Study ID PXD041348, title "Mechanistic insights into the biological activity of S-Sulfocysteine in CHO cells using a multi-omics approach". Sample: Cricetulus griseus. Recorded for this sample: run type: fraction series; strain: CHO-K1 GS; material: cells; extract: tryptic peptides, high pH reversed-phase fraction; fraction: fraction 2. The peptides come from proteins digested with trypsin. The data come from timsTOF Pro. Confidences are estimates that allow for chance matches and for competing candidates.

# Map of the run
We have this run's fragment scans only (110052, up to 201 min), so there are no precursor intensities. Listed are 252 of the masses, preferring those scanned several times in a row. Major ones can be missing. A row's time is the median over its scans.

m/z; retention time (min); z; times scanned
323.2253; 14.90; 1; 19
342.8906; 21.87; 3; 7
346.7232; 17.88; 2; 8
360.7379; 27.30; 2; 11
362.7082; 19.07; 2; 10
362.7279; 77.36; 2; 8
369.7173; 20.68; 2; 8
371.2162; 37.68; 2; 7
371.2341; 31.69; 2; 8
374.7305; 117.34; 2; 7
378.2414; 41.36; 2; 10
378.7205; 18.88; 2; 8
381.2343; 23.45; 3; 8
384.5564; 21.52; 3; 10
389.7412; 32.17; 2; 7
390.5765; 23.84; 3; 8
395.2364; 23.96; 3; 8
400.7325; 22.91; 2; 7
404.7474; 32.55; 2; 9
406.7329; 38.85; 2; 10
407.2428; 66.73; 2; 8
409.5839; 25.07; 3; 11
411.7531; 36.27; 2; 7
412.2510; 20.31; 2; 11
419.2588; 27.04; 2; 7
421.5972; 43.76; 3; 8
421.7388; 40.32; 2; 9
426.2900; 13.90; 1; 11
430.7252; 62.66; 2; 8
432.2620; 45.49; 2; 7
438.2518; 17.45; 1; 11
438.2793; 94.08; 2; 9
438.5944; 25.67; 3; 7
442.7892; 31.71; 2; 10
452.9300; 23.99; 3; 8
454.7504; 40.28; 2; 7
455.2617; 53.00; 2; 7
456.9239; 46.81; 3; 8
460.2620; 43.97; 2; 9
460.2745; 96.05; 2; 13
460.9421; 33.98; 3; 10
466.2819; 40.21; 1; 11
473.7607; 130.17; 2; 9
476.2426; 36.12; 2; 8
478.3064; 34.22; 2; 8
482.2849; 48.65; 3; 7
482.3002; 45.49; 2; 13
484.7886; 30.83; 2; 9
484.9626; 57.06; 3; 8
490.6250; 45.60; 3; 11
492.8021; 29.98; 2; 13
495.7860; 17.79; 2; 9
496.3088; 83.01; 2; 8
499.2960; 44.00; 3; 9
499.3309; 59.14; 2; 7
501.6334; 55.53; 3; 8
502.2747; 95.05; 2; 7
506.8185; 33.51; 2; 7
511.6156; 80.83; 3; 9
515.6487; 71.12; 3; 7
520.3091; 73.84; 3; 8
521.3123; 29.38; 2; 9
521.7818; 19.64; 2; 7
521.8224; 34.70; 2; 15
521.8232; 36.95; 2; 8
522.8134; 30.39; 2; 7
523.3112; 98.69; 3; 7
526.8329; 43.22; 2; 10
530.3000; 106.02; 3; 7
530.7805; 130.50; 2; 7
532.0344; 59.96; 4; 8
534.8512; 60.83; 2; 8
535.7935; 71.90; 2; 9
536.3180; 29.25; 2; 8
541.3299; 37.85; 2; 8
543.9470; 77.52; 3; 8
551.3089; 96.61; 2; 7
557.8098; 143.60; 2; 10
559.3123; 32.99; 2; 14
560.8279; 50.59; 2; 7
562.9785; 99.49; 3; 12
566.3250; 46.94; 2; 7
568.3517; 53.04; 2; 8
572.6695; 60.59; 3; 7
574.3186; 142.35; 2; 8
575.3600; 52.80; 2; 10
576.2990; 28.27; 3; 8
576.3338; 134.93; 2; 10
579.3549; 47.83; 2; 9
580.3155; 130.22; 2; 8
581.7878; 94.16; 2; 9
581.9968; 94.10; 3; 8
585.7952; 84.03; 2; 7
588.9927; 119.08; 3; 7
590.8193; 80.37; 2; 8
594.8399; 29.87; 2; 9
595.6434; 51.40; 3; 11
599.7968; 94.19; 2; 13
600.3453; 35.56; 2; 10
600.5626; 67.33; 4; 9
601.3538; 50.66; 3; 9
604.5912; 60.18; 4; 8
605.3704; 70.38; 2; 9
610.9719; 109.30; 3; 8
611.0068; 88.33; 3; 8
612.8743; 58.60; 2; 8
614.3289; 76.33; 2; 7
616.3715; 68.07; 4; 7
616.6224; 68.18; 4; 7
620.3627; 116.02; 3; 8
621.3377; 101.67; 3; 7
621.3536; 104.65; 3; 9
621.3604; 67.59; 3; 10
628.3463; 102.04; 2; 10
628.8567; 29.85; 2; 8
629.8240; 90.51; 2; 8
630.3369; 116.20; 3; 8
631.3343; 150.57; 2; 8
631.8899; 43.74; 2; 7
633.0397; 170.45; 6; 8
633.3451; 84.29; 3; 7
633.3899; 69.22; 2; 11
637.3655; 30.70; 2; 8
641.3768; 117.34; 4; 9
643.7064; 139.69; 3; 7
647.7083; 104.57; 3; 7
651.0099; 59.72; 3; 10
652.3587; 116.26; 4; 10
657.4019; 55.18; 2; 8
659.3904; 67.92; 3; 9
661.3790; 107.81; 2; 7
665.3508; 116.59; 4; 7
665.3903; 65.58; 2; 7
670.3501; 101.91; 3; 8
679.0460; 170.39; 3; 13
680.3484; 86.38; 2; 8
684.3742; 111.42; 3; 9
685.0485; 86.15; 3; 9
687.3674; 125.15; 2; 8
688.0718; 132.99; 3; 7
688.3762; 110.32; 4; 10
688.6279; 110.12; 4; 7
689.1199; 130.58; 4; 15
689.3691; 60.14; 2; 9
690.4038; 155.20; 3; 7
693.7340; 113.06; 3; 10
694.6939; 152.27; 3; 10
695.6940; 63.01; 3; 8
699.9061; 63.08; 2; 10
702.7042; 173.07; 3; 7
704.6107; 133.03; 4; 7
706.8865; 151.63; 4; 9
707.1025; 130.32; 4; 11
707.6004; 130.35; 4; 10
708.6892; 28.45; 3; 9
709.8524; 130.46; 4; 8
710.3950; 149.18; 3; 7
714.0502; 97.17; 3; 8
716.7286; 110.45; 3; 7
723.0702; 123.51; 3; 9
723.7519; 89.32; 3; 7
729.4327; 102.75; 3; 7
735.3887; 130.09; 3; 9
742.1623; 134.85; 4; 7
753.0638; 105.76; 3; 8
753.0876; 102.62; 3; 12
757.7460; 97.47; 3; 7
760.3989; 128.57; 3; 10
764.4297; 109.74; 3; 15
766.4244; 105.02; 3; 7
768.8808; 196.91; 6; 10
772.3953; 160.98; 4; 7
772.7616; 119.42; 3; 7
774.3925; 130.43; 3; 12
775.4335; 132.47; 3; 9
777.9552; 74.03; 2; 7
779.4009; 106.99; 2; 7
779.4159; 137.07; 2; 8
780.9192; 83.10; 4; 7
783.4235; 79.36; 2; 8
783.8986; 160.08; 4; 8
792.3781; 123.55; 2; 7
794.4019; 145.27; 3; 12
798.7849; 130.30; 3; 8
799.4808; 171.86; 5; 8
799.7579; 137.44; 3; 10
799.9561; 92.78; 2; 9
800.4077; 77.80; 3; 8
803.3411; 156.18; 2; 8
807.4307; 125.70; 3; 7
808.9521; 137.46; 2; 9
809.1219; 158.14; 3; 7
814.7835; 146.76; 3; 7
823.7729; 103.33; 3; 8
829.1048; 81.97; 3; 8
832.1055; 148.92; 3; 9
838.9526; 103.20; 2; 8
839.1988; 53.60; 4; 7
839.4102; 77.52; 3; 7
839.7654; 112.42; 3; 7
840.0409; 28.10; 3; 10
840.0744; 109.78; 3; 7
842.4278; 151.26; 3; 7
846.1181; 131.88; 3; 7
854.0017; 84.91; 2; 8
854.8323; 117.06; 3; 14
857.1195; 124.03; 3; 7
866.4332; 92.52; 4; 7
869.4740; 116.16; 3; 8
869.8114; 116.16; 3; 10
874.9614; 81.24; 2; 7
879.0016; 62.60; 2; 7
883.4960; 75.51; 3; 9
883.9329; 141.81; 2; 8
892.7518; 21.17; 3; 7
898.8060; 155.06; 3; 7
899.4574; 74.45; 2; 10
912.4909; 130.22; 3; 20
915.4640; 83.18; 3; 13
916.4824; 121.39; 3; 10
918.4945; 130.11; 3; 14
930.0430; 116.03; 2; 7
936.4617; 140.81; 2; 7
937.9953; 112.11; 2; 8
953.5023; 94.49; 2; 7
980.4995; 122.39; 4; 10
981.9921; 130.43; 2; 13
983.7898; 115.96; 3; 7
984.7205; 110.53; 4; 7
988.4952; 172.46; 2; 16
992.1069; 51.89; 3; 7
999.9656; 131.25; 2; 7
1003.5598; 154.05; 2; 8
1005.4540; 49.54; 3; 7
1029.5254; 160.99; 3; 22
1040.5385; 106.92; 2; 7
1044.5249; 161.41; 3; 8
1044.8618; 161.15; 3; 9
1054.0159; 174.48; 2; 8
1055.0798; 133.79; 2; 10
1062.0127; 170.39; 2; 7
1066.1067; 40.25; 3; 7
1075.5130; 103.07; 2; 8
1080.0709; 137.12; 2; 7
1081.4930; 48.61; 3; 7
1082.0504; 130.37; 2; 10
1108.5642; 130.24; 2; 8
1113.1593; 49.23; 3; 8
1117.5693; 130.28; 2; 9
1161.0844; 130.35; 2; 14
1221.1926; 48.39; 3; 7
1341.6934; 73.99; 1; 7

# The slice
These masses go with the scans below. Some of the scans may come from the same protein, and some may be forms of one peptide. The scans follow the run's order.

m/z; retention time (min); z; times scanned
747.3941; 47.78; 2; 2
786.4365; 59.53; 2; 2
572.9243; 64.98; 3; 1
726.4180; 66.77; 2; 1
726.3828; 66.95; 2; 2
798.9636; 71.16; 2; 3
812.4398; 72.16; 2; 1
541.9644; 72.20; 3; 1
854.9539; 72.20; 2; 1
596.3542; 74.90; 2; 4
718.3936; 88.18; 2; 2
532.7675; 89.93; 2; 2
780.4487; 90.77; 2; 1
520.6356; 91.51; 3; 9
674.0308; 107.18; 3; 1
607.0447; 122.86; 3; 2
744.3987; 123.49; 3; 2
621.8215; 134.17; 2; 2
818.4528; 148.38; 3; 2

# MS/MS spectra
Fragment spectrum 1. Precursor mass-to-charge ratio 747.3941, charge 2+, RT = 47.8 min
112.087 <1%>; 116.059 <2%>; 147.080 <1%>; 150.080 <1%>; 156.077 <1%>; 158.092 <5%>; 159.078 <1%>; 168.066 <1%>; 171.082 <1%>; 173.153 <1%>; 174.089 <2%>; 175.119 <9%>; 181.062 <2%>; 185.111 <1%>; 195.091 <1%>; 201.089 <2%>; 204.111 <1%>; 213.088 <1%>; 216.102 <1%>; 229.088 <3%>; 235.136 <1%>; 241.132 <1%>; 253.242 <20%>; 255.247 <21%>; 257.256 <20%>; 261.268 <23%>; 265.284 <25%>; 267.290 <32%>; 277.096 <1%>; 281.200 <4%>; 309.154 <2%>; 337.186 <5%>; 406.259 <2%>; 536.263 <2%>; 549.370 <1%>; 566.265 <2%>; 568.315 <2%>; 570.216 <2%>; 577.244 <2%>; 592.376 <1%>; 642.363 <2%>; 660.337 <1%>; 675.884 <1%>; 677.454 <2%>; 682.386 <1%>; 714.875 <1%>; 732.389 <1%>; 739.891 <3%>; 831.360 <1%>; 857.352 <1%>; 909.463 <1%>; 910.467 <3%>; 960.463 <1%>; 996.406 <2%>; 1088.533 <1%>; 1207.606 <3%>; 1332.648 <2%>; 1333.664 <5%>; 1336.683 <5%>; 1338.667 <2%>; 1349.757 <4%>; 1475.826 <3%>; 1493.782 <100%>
Match: (tmtpro)-TQSSSNPAELR
P(correct): 0.90
Peak assignments:
  112.087 imm(R-NH3)
  158.092 y1-NH3
  175.119 y1
  406.259 b1
  536.263 y10-NH3^2
  568.315 y5-NH3
  909.463 b6
  960.463 y9
  1088.533 y10
  1493.782 precursor

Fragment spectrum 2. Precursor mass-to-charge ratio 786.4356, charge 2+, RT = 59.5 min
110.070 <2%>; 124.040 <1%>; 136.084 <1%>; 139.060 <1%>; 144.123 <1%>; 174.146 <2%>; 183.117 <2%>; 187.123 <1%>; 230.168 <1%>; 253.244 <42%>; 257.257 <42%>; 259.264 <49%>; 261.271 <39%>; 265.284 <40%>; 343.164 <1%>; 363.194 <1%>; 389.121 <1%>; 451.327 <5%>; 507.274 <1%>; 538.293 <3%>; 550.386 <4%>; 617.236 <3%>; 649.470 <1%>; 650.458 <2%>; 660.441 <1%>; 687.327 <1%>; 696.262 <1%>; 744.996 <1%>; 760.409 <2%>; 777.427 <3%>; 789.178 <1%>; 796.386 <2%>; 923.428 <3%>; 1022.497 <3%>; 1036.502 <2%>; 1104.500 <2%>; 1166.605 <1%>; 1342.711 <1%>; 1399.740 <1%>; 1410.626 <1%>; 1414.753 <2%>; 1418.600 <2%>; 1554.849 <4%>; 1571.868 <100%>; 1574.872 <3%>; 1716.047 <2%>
Match: (tmtpro)-TC(cam)NNEVVK(tmtpro)
P(correct): 0.90
Peak assignments:
  451.327 y1
  538.293 a2
  550.386 y2
  649.470 y3
  777.427 precursor-H2O^2
  923.428 b5
  1022.497 b6
  1166.605 y7

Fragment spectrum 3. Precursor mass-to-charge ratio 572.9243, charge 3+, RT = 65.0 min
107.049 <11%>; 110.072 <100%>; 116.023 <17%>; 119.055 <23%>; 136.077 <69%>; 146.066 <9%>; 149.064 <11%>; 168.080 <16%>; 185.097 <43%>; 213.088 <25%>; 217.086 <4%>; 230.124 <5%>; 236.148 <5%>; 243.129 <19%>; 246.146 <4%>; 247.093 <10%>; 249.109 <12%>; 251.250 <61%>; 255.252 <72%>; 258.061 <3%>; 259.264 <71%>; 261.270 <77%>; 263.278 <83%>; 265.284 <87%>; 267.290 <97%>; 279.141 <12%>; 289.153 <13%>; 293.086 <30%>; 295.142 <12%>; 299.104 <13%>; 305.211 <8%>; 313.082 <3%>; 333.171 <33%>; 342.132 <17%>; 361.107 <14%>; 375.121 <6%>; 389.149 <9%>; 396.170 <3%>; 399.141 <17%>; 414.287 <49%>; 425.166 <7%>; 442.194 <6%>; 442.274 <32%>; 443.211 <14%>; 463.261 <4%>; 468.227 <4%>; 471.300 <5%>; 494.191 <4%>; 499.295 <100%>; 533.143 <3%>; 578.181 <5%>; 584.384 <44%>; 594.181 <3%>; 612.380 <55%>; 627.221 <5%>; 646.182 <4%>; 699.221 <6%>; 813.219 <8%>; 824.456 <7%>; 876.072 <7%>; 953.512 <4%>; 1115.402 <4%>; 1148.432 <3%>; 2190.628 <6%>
Match: not identified

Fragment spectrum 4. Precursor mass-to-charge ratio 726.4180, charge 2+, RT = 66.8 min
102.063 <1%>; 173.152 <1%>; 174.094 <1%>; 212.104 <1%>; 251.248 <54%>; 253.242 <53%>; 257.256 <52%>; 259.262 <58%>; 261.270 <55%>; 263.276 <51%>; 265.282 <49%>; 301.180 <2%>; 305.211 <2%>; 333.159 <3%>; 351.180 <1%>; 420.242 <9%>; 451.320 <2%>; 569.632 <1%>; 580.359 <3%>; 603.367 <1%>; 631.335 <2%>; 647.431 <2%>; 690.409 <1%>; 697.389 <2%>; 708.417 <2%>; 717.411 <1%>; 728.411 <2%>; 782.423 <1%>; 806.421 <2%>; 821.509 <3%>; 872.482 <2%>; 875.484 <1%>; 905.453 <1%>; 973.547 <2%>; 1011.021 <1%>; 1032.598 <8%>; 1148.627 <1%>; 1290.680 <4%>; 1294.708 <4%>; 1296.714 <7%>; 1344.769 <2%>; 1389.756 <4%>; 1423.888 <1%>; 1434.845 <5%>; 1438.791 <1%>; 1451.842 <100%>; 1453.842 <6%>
Match: (tmtpro)-DPNLQEK(tmtpro)
P(correct): 0.90
Peak assignments:
  420.242 b1
  451.320 y1
  580.359 y2
  631.335 b3
  690.409 y3-H2O
  708.417 y3
  717.411 precursor-H2O^2
  821.509 y4
  872.482 b5
  1032.598 y6
  1451.842 precursor

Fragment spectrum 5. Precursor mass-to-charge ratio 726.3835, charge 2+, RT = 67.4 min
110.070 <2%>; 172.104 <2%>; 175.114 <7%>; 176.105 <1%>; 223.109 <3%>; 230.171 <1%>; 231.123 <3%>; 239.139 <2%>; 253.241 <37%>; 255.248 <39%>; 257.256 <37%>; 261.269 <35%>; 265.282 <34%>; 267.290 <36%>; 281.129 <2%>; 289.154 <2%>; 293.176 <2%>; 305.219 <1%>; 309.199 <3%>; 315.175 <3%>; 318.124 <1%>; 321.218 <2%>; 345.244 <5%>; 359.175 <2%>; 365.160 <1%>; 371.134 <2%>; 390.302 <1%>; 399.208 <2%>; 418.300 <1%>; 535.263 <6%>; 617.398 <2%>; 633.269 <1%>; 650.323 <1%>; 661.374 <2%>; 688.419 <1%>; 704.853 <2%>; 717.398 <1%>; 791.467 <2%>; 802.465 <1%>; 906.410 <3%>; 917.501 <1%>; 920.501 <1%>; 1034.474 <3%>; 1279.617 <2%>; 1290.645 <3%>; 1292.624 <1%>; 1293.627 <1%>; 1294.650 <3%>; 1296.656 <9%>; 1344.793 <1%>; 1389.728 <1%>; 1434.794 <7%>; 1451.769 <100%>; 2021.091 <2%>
Match: (tmtpro)-LQAANDSIC(cam)R
P(correct): 0.90
Peak assignments:
  318.124 y2-NH3
  390.302 a1
  418.300 b1
  535.263 y4
  617.398 b3
  633.269 y5-NH3
  688.419 b4
  802.465 b5
  906.410 y8
  917.501 b6
  1034.474 y9
  1451.769 precursor

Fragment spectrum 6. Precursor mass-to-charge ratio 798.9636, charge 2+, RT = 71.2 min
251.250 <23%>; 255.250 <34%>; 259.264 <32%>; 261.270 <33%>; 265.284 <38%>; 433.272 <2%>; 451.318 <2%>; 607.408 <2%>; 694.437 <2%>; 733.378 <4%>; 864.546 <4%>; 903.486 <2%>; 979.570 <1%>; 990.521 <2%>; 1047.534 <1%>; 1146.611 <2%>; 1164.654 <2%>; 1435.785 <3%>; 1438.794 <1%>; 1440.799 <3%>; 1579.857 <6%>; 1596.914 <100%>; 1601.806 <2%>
Match: (tmtpro)-QGQDGLSGVK(tmtpro)
P(correct): 0.90
Peak assignments:
  433.272 b1
  451.318 y1
  607.408 y3
  694.437 y4
  733.378 b4
  864.546 y6
  903.486 b6
  979.570 y7
  990.521 b7
  1047.534 b8
  1146.611 b9
  1164.654 y9
  1596.914 precursor

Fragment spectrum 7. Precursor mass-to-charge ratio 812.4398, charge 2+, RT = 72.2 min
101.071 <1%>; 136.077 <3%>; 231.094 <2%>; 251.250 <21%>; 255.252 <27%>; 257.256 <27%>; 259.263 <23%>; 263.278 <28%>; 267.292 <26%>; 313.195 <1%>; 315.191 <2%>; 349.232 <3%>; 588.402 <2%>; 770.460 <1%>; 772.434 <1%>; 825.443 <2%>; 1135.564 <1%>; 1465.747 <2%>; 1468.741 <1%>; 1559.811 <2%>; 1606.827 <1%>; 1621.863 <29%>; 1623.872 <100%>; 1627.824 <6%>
Match: (tmtpro)-ALVQQYEGQQR
P(correct): 0.60
Peak assignments:
  101.071 imm(Q)
  136.077 imm(Y)
  588.402 b3
  1135.564 y9
  1623.872 precursor

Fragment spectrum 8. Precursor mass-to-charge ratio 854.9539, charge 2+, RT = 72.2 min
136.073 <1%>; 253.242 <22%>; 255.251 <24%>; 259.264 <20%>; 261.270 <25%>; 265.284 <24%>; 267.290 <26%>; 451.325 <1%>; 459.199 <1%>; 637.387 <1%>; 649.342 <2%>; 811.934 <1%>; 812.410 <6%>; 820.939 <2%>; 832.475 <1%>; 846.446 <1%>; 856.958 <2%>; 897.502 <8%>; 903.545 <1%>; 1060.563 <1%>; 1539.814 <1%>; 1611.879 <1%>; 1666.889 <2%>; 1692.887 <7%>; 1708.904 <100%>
Match: (tmtpro)-DTQYPYGEK(tmtpro)
P(correct): 0.80
Peak assignments:
  136.073 imm(Y)
  451.325 y1
  637.387 y3
  649.342 b3
  812.410 b4
  846.446 precursor-NH3^2
  897.502 y5
  1060.563 y6
  1708.904 precursor

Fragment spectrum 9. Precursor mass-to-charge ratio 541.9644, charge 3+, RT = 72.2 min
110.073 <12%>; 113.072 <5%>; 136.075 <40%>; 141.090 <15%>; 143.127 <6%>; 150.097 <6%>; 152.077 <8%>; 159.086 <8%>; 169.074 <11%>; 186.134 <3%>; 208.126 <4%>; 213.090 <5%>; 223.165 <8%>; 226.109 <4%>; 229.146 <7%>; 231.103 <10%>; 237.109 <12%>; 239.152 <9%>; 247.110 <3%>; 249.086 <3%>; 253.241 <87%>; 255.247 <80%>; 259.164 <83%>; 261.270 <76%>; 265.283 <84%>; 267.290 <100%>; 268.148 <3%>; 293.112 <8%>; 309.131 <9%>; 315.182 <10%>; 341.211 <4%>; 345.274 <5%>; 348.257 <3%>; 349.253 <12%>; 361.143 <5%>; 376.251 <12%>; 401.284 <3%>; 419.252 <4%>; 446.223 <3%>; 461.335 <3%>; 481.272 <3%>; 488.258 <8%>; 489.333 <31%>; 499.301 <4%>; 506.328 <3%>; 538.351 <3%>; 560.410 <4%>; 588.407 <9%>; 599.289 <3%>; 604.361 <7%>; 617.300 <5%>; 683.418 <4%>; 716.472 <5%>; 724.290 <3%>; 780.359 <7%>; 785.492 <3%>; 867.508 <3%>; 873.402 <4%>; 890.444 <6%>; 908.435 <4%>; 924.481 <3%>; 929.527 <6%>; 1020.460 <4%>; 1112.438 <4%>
Match: (tmtpro)-ALVQQYEGQQR
P(correct): 0.90
Peak assignments:
  136.075 imm(Y)
  348.257 a1
  376.251 b1
  461.335 a2
  488.258 y4
  489.333 b2
  560.410 a3
  588.407 b3
  599.289 y5-H2O
  617.300 y5
  716.472 b4
  780.359 y6
  908.435 y7

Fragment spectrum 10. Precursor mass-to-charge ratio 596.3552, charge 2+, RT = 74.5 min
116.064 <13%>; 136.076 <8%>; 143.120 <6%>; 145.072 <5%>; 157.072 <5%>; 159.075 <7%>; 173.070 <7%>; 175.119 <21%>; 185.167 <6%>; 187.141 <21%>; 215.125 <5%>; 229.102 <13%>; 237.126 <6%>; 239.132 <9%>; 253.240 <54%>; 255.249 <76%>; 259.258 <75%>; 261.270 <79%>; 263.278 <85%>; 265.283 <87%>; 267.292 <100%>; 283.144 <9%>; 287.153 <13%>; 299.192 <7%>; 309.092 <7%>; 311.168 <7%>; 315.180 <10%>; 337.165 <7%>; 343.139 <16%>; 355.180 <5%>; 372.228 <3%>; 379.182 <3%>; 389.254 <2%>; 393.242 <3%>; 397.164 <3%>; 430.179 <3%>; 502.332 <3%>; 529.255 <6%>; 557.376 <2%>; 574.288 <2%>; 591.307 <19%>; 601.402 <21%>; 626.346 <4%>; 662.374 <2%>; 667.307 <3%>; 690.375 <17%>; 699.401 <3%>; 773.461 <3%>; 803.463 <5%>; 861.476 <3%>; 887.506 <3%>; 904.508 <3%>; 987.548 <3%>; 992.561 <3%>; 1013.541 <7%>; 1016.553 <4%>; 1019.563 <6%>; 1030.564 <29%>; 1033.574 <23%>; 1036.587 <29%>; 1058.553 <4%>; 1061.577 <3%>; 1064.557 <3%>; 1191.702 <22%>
Match: (tmtpro)-NGDVITIR
P(correct): 0.85
Peak assignments:
  175.119 y1
  372.228 y3-NH3
  389.254 y3
  502.332 y4
  574.288 b3-NH3
  591.307 b3
  601.402 y5
  690.375 b4
  699.401 y6-NH3
  773.461 y7
  803.463 b5
  904.508 b6
  1191.702 precursor

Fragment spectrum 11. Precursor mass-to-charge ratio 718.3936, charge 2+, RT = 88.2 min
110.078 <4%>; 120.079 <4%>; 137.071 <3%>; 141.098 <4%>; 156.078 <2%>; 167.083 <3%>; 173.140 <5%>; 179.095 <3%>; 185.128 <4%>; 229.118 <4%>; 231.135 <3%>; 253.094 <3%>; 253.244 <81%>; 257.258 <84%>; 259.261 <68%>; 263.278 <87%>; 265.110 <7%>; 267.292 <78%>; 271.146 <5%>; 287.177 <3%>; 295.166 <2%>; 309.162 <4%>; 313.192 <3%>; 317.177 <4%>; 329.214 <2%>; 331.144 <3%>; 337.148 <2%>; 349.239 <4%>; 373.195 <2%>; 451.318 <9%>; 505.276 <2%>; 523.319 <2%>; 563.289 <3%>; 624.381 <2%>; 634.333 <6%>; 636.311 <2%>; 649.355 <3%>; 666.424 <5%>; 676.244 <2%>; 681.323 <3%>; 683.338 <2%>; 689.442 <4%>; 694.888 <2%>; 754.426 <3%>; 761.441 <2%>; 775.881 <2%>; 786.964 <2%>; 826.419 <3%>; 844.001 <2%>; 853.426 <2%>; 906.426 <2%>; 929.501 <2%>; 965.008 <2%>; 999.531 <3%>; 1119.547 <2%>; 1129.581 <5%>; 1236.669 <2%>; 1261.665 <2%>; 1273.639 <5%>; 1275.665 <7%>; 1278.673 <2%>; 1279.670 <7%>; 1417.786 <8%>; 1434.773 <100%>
Match: unassigned

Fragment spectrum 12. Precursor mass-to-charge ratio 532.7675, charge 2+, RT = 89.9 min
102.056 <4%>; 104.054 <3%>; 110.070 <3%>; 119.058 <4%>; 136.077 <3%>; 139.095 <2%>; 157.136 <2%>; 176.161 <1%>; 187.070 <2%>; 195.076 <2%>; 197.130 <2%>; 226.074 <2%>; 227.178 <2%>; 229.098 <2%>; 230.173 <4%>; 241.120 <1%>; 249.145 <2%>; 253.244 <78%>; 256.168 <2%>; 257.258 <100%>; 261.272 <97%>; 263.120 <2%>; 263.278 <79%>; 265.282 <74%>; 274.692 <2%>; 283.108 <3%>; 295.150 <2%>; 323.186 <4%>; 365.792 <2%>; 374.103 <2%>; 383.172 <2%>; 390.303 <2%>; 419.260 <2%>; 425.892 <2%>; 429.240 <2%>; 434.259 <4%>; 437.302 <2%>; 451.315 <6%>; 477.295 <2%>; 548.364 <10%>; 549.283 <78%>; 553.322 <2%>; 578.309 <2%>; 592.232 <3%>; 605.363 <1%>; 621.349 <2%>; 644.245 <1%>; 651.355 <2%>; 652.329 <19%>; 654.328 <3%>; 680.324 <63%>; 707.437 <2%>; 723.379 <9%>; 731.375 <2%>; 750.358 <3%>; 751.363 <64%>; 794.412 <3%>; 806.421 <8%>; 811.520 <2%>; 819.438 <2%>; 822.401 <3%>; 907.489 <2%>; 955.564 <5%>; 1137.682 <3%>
Match: no confident match

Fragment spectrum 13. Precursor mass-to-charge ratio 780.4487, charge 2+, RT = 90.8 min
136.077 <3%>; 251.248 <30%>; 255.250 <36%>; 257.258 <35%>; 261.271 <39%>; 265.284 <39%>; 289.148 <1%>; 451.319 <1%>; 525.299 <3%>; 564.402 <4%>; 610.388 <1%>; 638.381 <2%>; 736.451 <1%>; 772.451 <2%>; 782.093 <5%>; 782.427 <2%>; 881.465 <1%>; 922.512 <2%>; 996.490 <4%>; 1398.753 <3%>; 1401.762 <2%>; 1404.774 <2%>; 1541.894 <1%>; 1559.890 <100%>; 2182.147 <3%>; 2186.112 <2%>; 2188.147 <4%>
Match: (tmtpro)-GYIGEGDIK(tmtpro)
P(correct): 0.90
Peak assignments:
  136.077 imm(Y)
  451.319 y1
  525.299 b2
  564.402 y2
  610.388 a3
  638.381 b3
  736.451 y4
  881.465 b6
  922.512 y6
  996.490 b7
  1559.890 precursor

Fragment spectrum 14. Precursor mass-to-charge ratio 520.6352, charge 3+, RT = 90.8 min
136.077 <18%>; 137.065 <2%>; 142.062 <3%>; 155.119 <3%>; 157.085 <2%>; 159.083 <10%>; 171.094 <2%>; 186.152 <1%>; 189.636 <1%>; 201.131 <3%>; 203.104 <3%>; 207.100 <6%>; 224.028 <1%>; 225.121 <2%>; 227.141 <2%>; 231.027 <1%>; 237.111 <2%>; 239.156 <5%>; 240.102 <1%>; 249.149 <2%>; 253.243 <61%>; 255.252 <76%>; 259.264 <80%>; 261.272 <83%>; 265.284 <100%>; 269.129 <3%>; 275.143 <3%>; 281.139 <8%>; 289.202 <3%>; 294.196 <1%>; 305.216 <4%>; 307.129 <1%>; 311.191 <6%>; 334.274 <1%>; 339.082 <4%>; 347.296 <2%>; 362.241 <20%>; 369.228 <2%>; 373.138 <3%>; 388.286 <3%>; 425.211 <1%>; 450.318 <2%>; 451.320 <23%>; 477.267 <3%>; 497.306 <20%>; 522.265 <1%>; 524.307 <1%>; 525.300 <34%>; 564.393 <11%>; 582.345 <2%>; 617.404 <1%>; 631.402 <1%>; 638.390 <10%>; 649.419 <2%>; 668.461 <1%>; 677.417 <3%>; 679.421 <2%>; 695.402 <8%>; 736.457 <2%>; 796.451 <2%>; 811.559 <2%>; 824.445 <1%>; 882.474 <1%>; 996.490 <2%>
The same neutral mass as scan 13, in a different charge state and at about the same time. Recurring here: scan 13's b2, b3, b7, y1, y2 and y4.
Match: (tmtpro)-GYIGEGDIK(tmtpro)
P(correct): 0.99
Peak assignments:
  136.077 imm(Y)
  305.216 tag ion
  362.241 b1
  451.320 y1
  497.306 a2
  525.300 b2
  564.393 y2
  638.390 b3
  679.421 y3
  695.402 b4
  736.457 y4
  796.451 a5
  824.445 b5
  996.490 b7

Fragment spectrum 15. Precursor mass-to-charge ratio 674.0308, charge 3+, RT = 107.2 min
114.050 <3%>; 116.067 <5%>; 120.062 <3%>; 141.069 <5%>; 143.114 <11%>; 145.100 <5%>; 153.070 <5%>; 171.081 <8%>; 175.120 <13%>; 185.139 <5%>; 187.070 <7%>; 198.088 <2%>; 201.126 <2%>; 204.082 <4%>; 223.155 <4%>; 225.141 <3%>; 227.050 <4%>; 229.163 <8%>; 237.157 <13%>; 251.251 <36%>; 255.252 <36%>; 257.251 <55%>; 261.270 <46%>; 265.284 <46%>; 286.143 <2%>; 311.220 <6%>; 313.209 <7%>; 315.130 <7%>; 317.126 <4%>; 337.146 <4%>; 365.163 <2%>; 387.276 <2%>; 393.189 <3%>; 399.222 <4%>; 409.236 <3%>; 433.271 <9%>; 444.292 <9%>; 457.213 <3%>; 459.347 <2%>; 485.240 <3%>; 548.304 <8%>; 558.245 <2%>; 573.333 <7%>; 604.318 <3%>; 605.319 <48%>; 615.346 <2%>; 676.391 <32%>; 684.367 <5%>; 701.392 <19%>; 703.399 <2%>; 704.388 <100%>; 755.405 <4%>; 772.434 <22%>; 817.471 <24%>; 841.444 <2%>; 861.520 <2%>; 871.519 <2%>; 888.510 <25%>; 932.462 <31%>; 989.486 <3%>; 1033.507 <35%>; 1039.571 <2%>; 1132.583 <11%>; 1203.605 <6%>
Match: (tmtpro)-QDGVLAVTC(cam)AQEGVIR
P(correct): 0.99
Peak assignments:
  175.120 y1
  187.070 internal EG
  315.130 internal QEG
  387.276 y3
  399.222 internal EGVI
  433.271 b1
  444.292 y4
  548.304 b2
  573.333 y5
  605.319 b3
  676.391 a4
  684.367 y6-NH3
  701.392 y6
  704.388 b4
  755.405 y7-NH3
  772.434 y7
  817.471 b5
  888.510 b6
  932.462 y8
  1033.507 y9
  1132.583 y10
  1203.605 y11

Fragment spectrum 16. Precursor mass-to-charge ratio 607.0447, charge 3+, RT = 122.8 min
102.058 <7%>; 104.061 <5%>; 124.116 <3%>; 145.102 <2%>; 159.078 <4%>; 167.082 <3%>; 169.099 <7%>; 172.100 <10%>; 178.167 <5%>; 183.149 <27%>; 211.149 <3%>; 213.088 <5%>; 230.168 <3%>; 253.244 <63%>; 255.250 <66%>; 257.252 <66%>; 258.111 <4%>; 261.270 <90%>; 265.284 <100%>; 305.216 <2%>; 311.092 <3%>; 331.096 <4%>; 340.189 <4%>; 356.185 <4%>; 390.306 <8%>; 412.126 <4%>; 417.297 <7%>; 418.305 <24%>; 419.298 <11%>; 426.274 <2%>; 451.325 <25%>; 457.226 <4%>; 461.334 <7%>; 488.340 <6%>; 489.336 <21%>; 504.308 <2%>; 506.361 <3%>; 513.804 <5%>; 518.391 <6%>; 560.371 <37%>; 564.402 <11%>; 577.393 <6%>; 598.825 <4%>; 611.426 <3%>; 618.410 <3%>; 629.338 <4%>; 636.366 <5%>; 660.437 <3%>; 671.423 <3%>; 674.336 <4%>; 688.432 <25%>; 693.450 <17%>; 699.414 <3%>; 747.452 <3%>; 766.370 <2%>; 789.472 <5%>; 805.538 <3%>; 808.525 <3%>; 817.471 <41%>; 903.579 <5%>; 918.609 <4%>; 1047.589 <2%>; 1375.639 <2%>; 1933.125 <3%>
Match: (tmtpro)-IAAQEVPIEIK(tmtpro)
P(correct): 0.99
Peak assignments:
  305.216 tag ion
  340.189 internal PIE
  390.306 a1
  418.305 b1
  451.325 y1
  461.334 a2
  489.336 b2
  560.371 b3
  564.402 y2
  660.437 a4
  688.432 b4
  693.450 y3
  817.471 b5
  903.579 y5

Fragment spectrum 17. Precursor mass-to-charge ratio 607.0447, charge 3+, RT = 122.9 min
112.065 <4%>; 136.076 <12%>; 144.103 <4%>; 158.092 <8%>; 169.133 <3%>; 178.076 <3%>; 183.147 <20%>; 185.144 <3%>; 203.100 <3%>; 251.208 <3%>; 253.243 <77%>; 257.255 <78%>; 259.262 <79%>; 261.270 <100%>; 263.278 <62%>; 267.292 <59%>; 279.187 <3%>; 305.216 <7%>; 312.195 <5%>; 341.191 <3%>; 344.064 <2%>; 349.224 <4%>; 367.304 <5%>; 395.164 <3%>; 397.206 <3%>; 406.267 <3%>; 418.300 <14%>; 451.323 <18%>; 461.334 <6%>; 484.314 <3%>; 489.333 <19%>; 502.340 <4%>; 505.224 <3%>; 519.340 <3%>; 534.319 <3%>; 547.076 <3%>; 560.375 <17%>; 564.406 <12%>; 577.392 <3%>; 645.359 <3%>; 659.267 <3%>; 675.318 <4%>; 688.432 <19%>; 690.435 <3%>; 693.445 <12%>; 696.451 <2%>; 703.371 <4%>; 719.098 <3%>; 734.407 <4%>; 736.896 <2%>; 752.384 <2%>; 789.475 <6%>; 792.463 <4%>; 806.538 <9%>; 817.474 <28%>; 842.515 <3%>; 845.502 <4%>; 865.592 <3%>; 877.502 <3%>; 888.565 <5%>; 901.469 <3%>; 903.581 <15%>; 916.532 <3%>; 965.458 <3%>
The same precursor as scan 16 and at about the same time. The peaks in common include scan 16's b2, b3, b4, b5, y1, y2, y3 and y5.
Match: (tmtpro)-IAAQEVPIEIK(tmtpro)
P(correct): 0.99
Peak assignments:
  305.216 tag ion
  418.300 b1
  451.323 y1
  461.334 a2
  489.333 b2
  560.375 b3
  564.406 y2
  688.432 b4
  693.445 y3
  789.475 a5
  806.538 y4
  817.474 b5
  903.581 y5
  916.532 b6

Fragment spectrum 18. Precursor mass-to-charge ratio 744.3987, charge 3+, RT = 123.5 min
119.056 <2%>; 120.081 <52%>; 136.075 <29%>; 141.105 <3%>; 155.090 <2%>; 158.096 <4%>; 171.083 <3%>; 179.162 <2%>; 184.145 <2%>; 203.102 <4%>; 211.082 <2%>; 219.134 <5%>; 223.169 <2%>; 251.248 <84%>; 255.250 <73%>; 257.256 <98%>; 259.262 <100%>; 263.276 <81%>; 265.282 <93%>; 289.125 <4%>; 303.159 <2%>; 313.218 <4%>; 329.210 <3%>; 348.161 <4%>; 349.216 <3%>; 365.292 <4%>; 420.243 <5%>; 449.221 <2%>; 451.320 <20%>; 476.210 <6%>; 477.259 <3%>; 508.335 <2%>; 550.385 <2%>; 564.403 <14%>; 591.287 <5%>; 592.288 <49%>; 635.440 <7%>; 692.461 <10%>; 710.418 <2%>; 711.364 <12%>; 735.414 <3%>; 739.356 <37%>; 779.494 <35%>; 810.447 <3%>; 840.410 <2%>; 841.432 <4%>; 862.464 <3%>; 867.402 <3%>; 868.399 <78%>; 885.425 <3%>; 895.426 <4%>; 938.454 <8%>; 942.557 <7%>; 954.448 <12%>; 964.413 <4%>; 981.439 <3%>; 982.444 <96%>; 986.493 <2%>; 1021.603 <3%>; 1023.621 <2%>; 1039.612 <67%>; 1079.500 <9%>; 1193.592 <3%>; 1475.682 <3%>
Match: (tmtpro)-DGDFENPIPYSGAIK(tmtpro)
P(correct): 0.99
Peak assignments:
  120.081 imm(F)
  136.075 imm(Y)
  420.243 b1
  451.320 y1
  476.210 internal PYSGA
  477.259 b2
  564.403 y2
  592.288 b3
  635.440 y3
  692.461 y4
  711.364 a4
  739.356 b4
  779.494 y5
  840.410 a5
  868.399 b5
  942.557 y6
  954.448 a6
  982.444 b6
  1021.603 y7-H2O
  1039.612 y7
  1079.500 b7

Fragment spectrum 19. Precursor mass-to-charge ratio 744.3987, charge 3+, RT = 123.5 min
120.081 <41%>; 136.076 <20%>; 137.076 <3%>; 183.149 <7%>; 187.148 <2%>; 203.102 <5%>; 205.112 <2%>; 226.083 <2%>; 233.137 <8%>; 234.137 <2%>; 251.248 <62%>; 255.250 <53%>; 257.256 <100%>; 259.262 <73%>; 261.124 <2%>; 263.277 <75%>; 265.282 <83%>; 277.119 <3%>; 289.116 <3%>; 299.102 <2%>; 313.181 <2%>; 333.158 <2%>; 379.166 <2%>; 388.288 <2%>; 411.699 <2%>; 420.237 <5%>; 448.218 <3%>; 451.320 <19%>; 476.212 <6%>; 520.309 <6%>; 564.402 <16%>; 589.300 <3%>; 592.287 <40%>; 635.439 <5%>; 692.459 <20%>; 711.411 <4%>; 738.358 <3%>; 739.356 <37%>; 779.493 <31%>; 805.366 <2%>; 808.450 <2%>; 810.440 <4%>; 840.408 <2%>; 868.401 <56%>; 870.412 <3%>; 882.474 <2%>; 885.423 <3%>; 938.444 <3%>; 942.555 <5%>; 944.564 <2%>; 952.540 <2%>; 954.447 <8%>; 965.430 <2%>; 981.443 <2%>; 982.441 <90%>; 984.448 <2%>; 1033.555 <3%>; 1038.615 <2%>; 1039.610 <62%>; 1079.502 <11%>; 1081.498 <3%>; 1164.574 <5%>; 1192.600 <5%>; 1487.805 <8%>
The same precursor as scan 18 and at about the same time. Shared peaks include that scan's b7, y1, y2, y3, y4, y5, y6 and y7.
Match: (tmtpro)-DGDFENPIPYSGAIK(tmtpro)
P(correct): 0.99
Peak assignments:
  120.081 imm(F)
  136.076 imm(Y)
  261.124 internal PY
  277.119 internal FE
  420.237 b1
  451.320 y1
  476.212 internal PYSGA
  520.309 y7^2
  564.402 y2
  589.300 internal PYSGAI
  592.287 b3
  635.439 y3
  692.459 y4
  739.356 b4
  779.493 y5
  840.408 a5
  868.401 b5
  942.555 y6
  954.447 a6
  982.441 b6
  1039.610 y7
  1079.502 b7

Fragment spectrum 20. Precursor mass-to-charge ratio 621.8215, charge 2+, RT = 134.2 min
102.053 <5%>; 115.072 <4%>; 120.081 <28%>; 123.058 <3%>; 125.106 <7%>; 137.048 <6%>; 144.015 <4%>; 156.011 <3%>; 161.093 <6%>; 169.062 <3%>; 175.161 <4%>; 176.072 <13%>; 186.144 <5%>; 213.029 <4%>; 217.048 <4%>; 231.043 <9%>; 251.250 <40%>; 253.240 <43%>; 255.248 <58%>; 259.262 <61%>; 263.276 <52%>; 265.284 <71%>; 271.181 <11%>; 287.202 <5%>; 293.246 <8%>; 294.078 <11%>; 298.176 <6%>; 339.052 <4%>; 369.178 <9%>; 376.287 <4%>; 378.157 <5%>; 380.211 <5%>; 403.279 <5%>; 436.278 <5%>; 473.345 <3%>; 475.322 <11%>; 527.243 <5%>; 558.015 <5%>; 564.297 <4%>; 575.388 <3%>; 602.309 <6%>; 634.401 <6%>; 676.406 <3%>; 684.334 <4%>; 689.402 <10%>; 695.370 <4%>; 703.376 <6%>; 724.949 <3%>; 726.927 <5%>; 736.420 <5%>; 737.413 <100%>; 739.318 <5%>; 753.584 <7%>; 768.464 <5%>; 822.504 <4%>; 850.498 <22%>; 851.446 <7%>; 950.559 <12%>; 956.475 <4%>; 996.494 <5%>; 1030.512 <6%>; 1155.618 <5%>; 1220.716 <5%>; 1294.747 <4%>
Match: (tmtpro)-VAFDIVC(cam)D
P(correct): 0.90
Peak assignments:
  120.081 imm(F)
  294.078 y2
  376.287 a1
  475.322 b2
  737.413 b4
  822.504 a5
  850.498 b5

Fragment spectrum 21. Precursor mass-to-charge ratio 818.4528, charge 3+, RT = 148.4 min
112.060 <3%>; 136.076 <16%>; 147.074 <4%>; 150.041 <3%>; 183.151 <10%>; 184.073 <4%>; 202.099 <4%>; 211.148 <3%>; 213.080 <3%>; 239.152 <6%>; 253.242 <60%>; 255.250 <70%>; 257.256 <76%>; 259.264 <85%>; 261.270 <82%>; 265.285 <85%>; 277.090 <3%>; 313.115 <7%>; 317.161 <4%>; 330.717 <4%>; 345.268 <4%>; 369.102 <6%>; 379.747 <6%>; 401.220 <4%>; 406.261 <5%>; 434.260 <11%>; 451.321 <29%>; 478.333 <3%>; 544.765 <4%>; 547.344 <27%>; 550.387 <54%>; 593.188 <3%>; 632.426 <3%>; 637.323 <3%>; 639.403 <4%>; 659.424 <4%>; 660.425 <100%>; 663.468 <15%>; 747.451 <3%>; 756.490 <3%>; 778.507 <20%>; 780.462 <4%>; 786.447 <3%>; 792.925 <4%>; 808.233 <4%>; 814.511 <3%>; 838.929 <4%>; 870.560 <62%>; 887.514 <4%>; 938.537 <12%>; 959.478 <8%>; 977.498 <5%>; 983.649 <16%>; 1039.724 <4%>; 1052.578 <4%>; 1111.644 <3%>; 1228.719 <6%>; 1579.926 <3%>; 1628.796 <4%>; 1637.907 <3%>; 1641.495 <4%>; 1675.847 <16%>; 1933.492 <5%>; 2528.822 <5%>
Match: (tmtpro)-EILPLIEDSSNC(cam)DIVK(tmtpro)
P(correct): 0.99
Peak assignments:
  406.261 a1
  434.260 b1
  451.321 y1
  547.344 b2
  550.387 y2
  632.426 a3
  660.425 b3
  663.468 y3
  778.507 y4
  870.560 b5
  938.537 y5
  983.649 b6
  1052.578 y6
  1675.847 b12

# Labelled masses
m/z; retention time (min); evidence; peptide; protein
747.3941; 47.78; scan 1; (tmtpro)-TQSSSNPAELR; Pik3r1
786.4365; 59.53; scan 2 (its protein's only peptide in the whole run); (tmtpro)-TC(cam)NNEVVK(tmtpro); Med6 (rests on one peptide)
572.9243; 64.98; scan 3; not assigned; -
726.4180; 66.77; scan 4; (tmtpro)-DPNLQEK(tmtpro); Acyl-coenzyme A thioesterase 8 (A0A8C2QIH6)
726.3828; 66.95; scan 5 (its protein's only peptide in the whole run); (tmtpro)-LQAANDSIC(cam)R; Bloc1s5 (rests on one peptide)
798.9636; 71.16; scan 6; (tmtpro)-QGQDGLSGVK(tmtpro); Erp29
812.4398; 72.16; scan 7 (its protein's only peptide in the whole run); (tmtpro)-ALVQQYEGQQR (uncertain); Dixdc1, if the peptide is right (rests on one peptide)
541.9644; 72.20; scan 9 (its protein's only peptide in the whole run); (tmtpro)-ALVQQYEGQQR; Dixdc1 (rests on one peptide)
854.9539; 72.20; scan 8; (tmtpro)-DTQYPYGEK(tmtpro) (uncertain); Erp29, if the peptide is right
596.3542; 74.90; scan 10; (tmtpro)-NGDVITIR; Fabp4
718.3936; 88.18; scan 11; not assigned; -
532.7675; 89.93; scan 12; not assigned; -
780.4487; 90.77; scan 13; (tmtpro)-GYIGEGDIK(tmtpro); Acyl-coenzyme A thioesterase 8 (A0A8C2QIH6)
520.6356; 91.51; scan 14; (tmtpro)-GYIGEGDIK(tmtpro); Acyl-coenzyme A thioesterase 8 (A0A8C2QIH6)
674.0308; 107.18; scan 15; (tmtpro)-QDGVLAVTC(cam)AQEGVIR; Acyl-coenzyme A thioesterase 8 (A0A8C2QIH6)
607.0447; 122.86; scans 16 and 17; (tmtpro)-IAAQEVPIEIK(tmtpro); Acyl-coenzyme A thioesterase 8 (A0A8C2QIH6)
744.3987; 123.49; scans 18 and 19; (tmtpro)-DGDFENPIPYSGAIK(tmtpro); Erp29
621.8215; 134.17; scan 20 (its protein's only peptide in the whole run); (tmtpro)-VAFDIVC(cam)D; Fadd (rests on one peptide)
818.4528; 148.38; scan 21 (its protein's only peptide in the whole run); (tmtpro)-EILPLIEDSSNC(cam)DIVK(tmtpro); Palmitoyltransferase (A0A061I683) (rests on one peptide)

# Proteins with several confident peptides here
- Scans 4, 13, 14, 15, 16 and 17: 4 peptides of Acyl-coenzyme A thioesterase 8 (LOC100761464, A0A8C2QIH6). These scans cover residues 165-171, 179-189, 214-222 and 295-310 of its 320 residues.
- Scans 6, 18 and 19: 2 peptides of Endoplasmic reticulum resident protein 29 (Erp29, G3H284). These scans cover residues 123-137 and 183-192 of its 260 residues. Scan 8 may belong here too.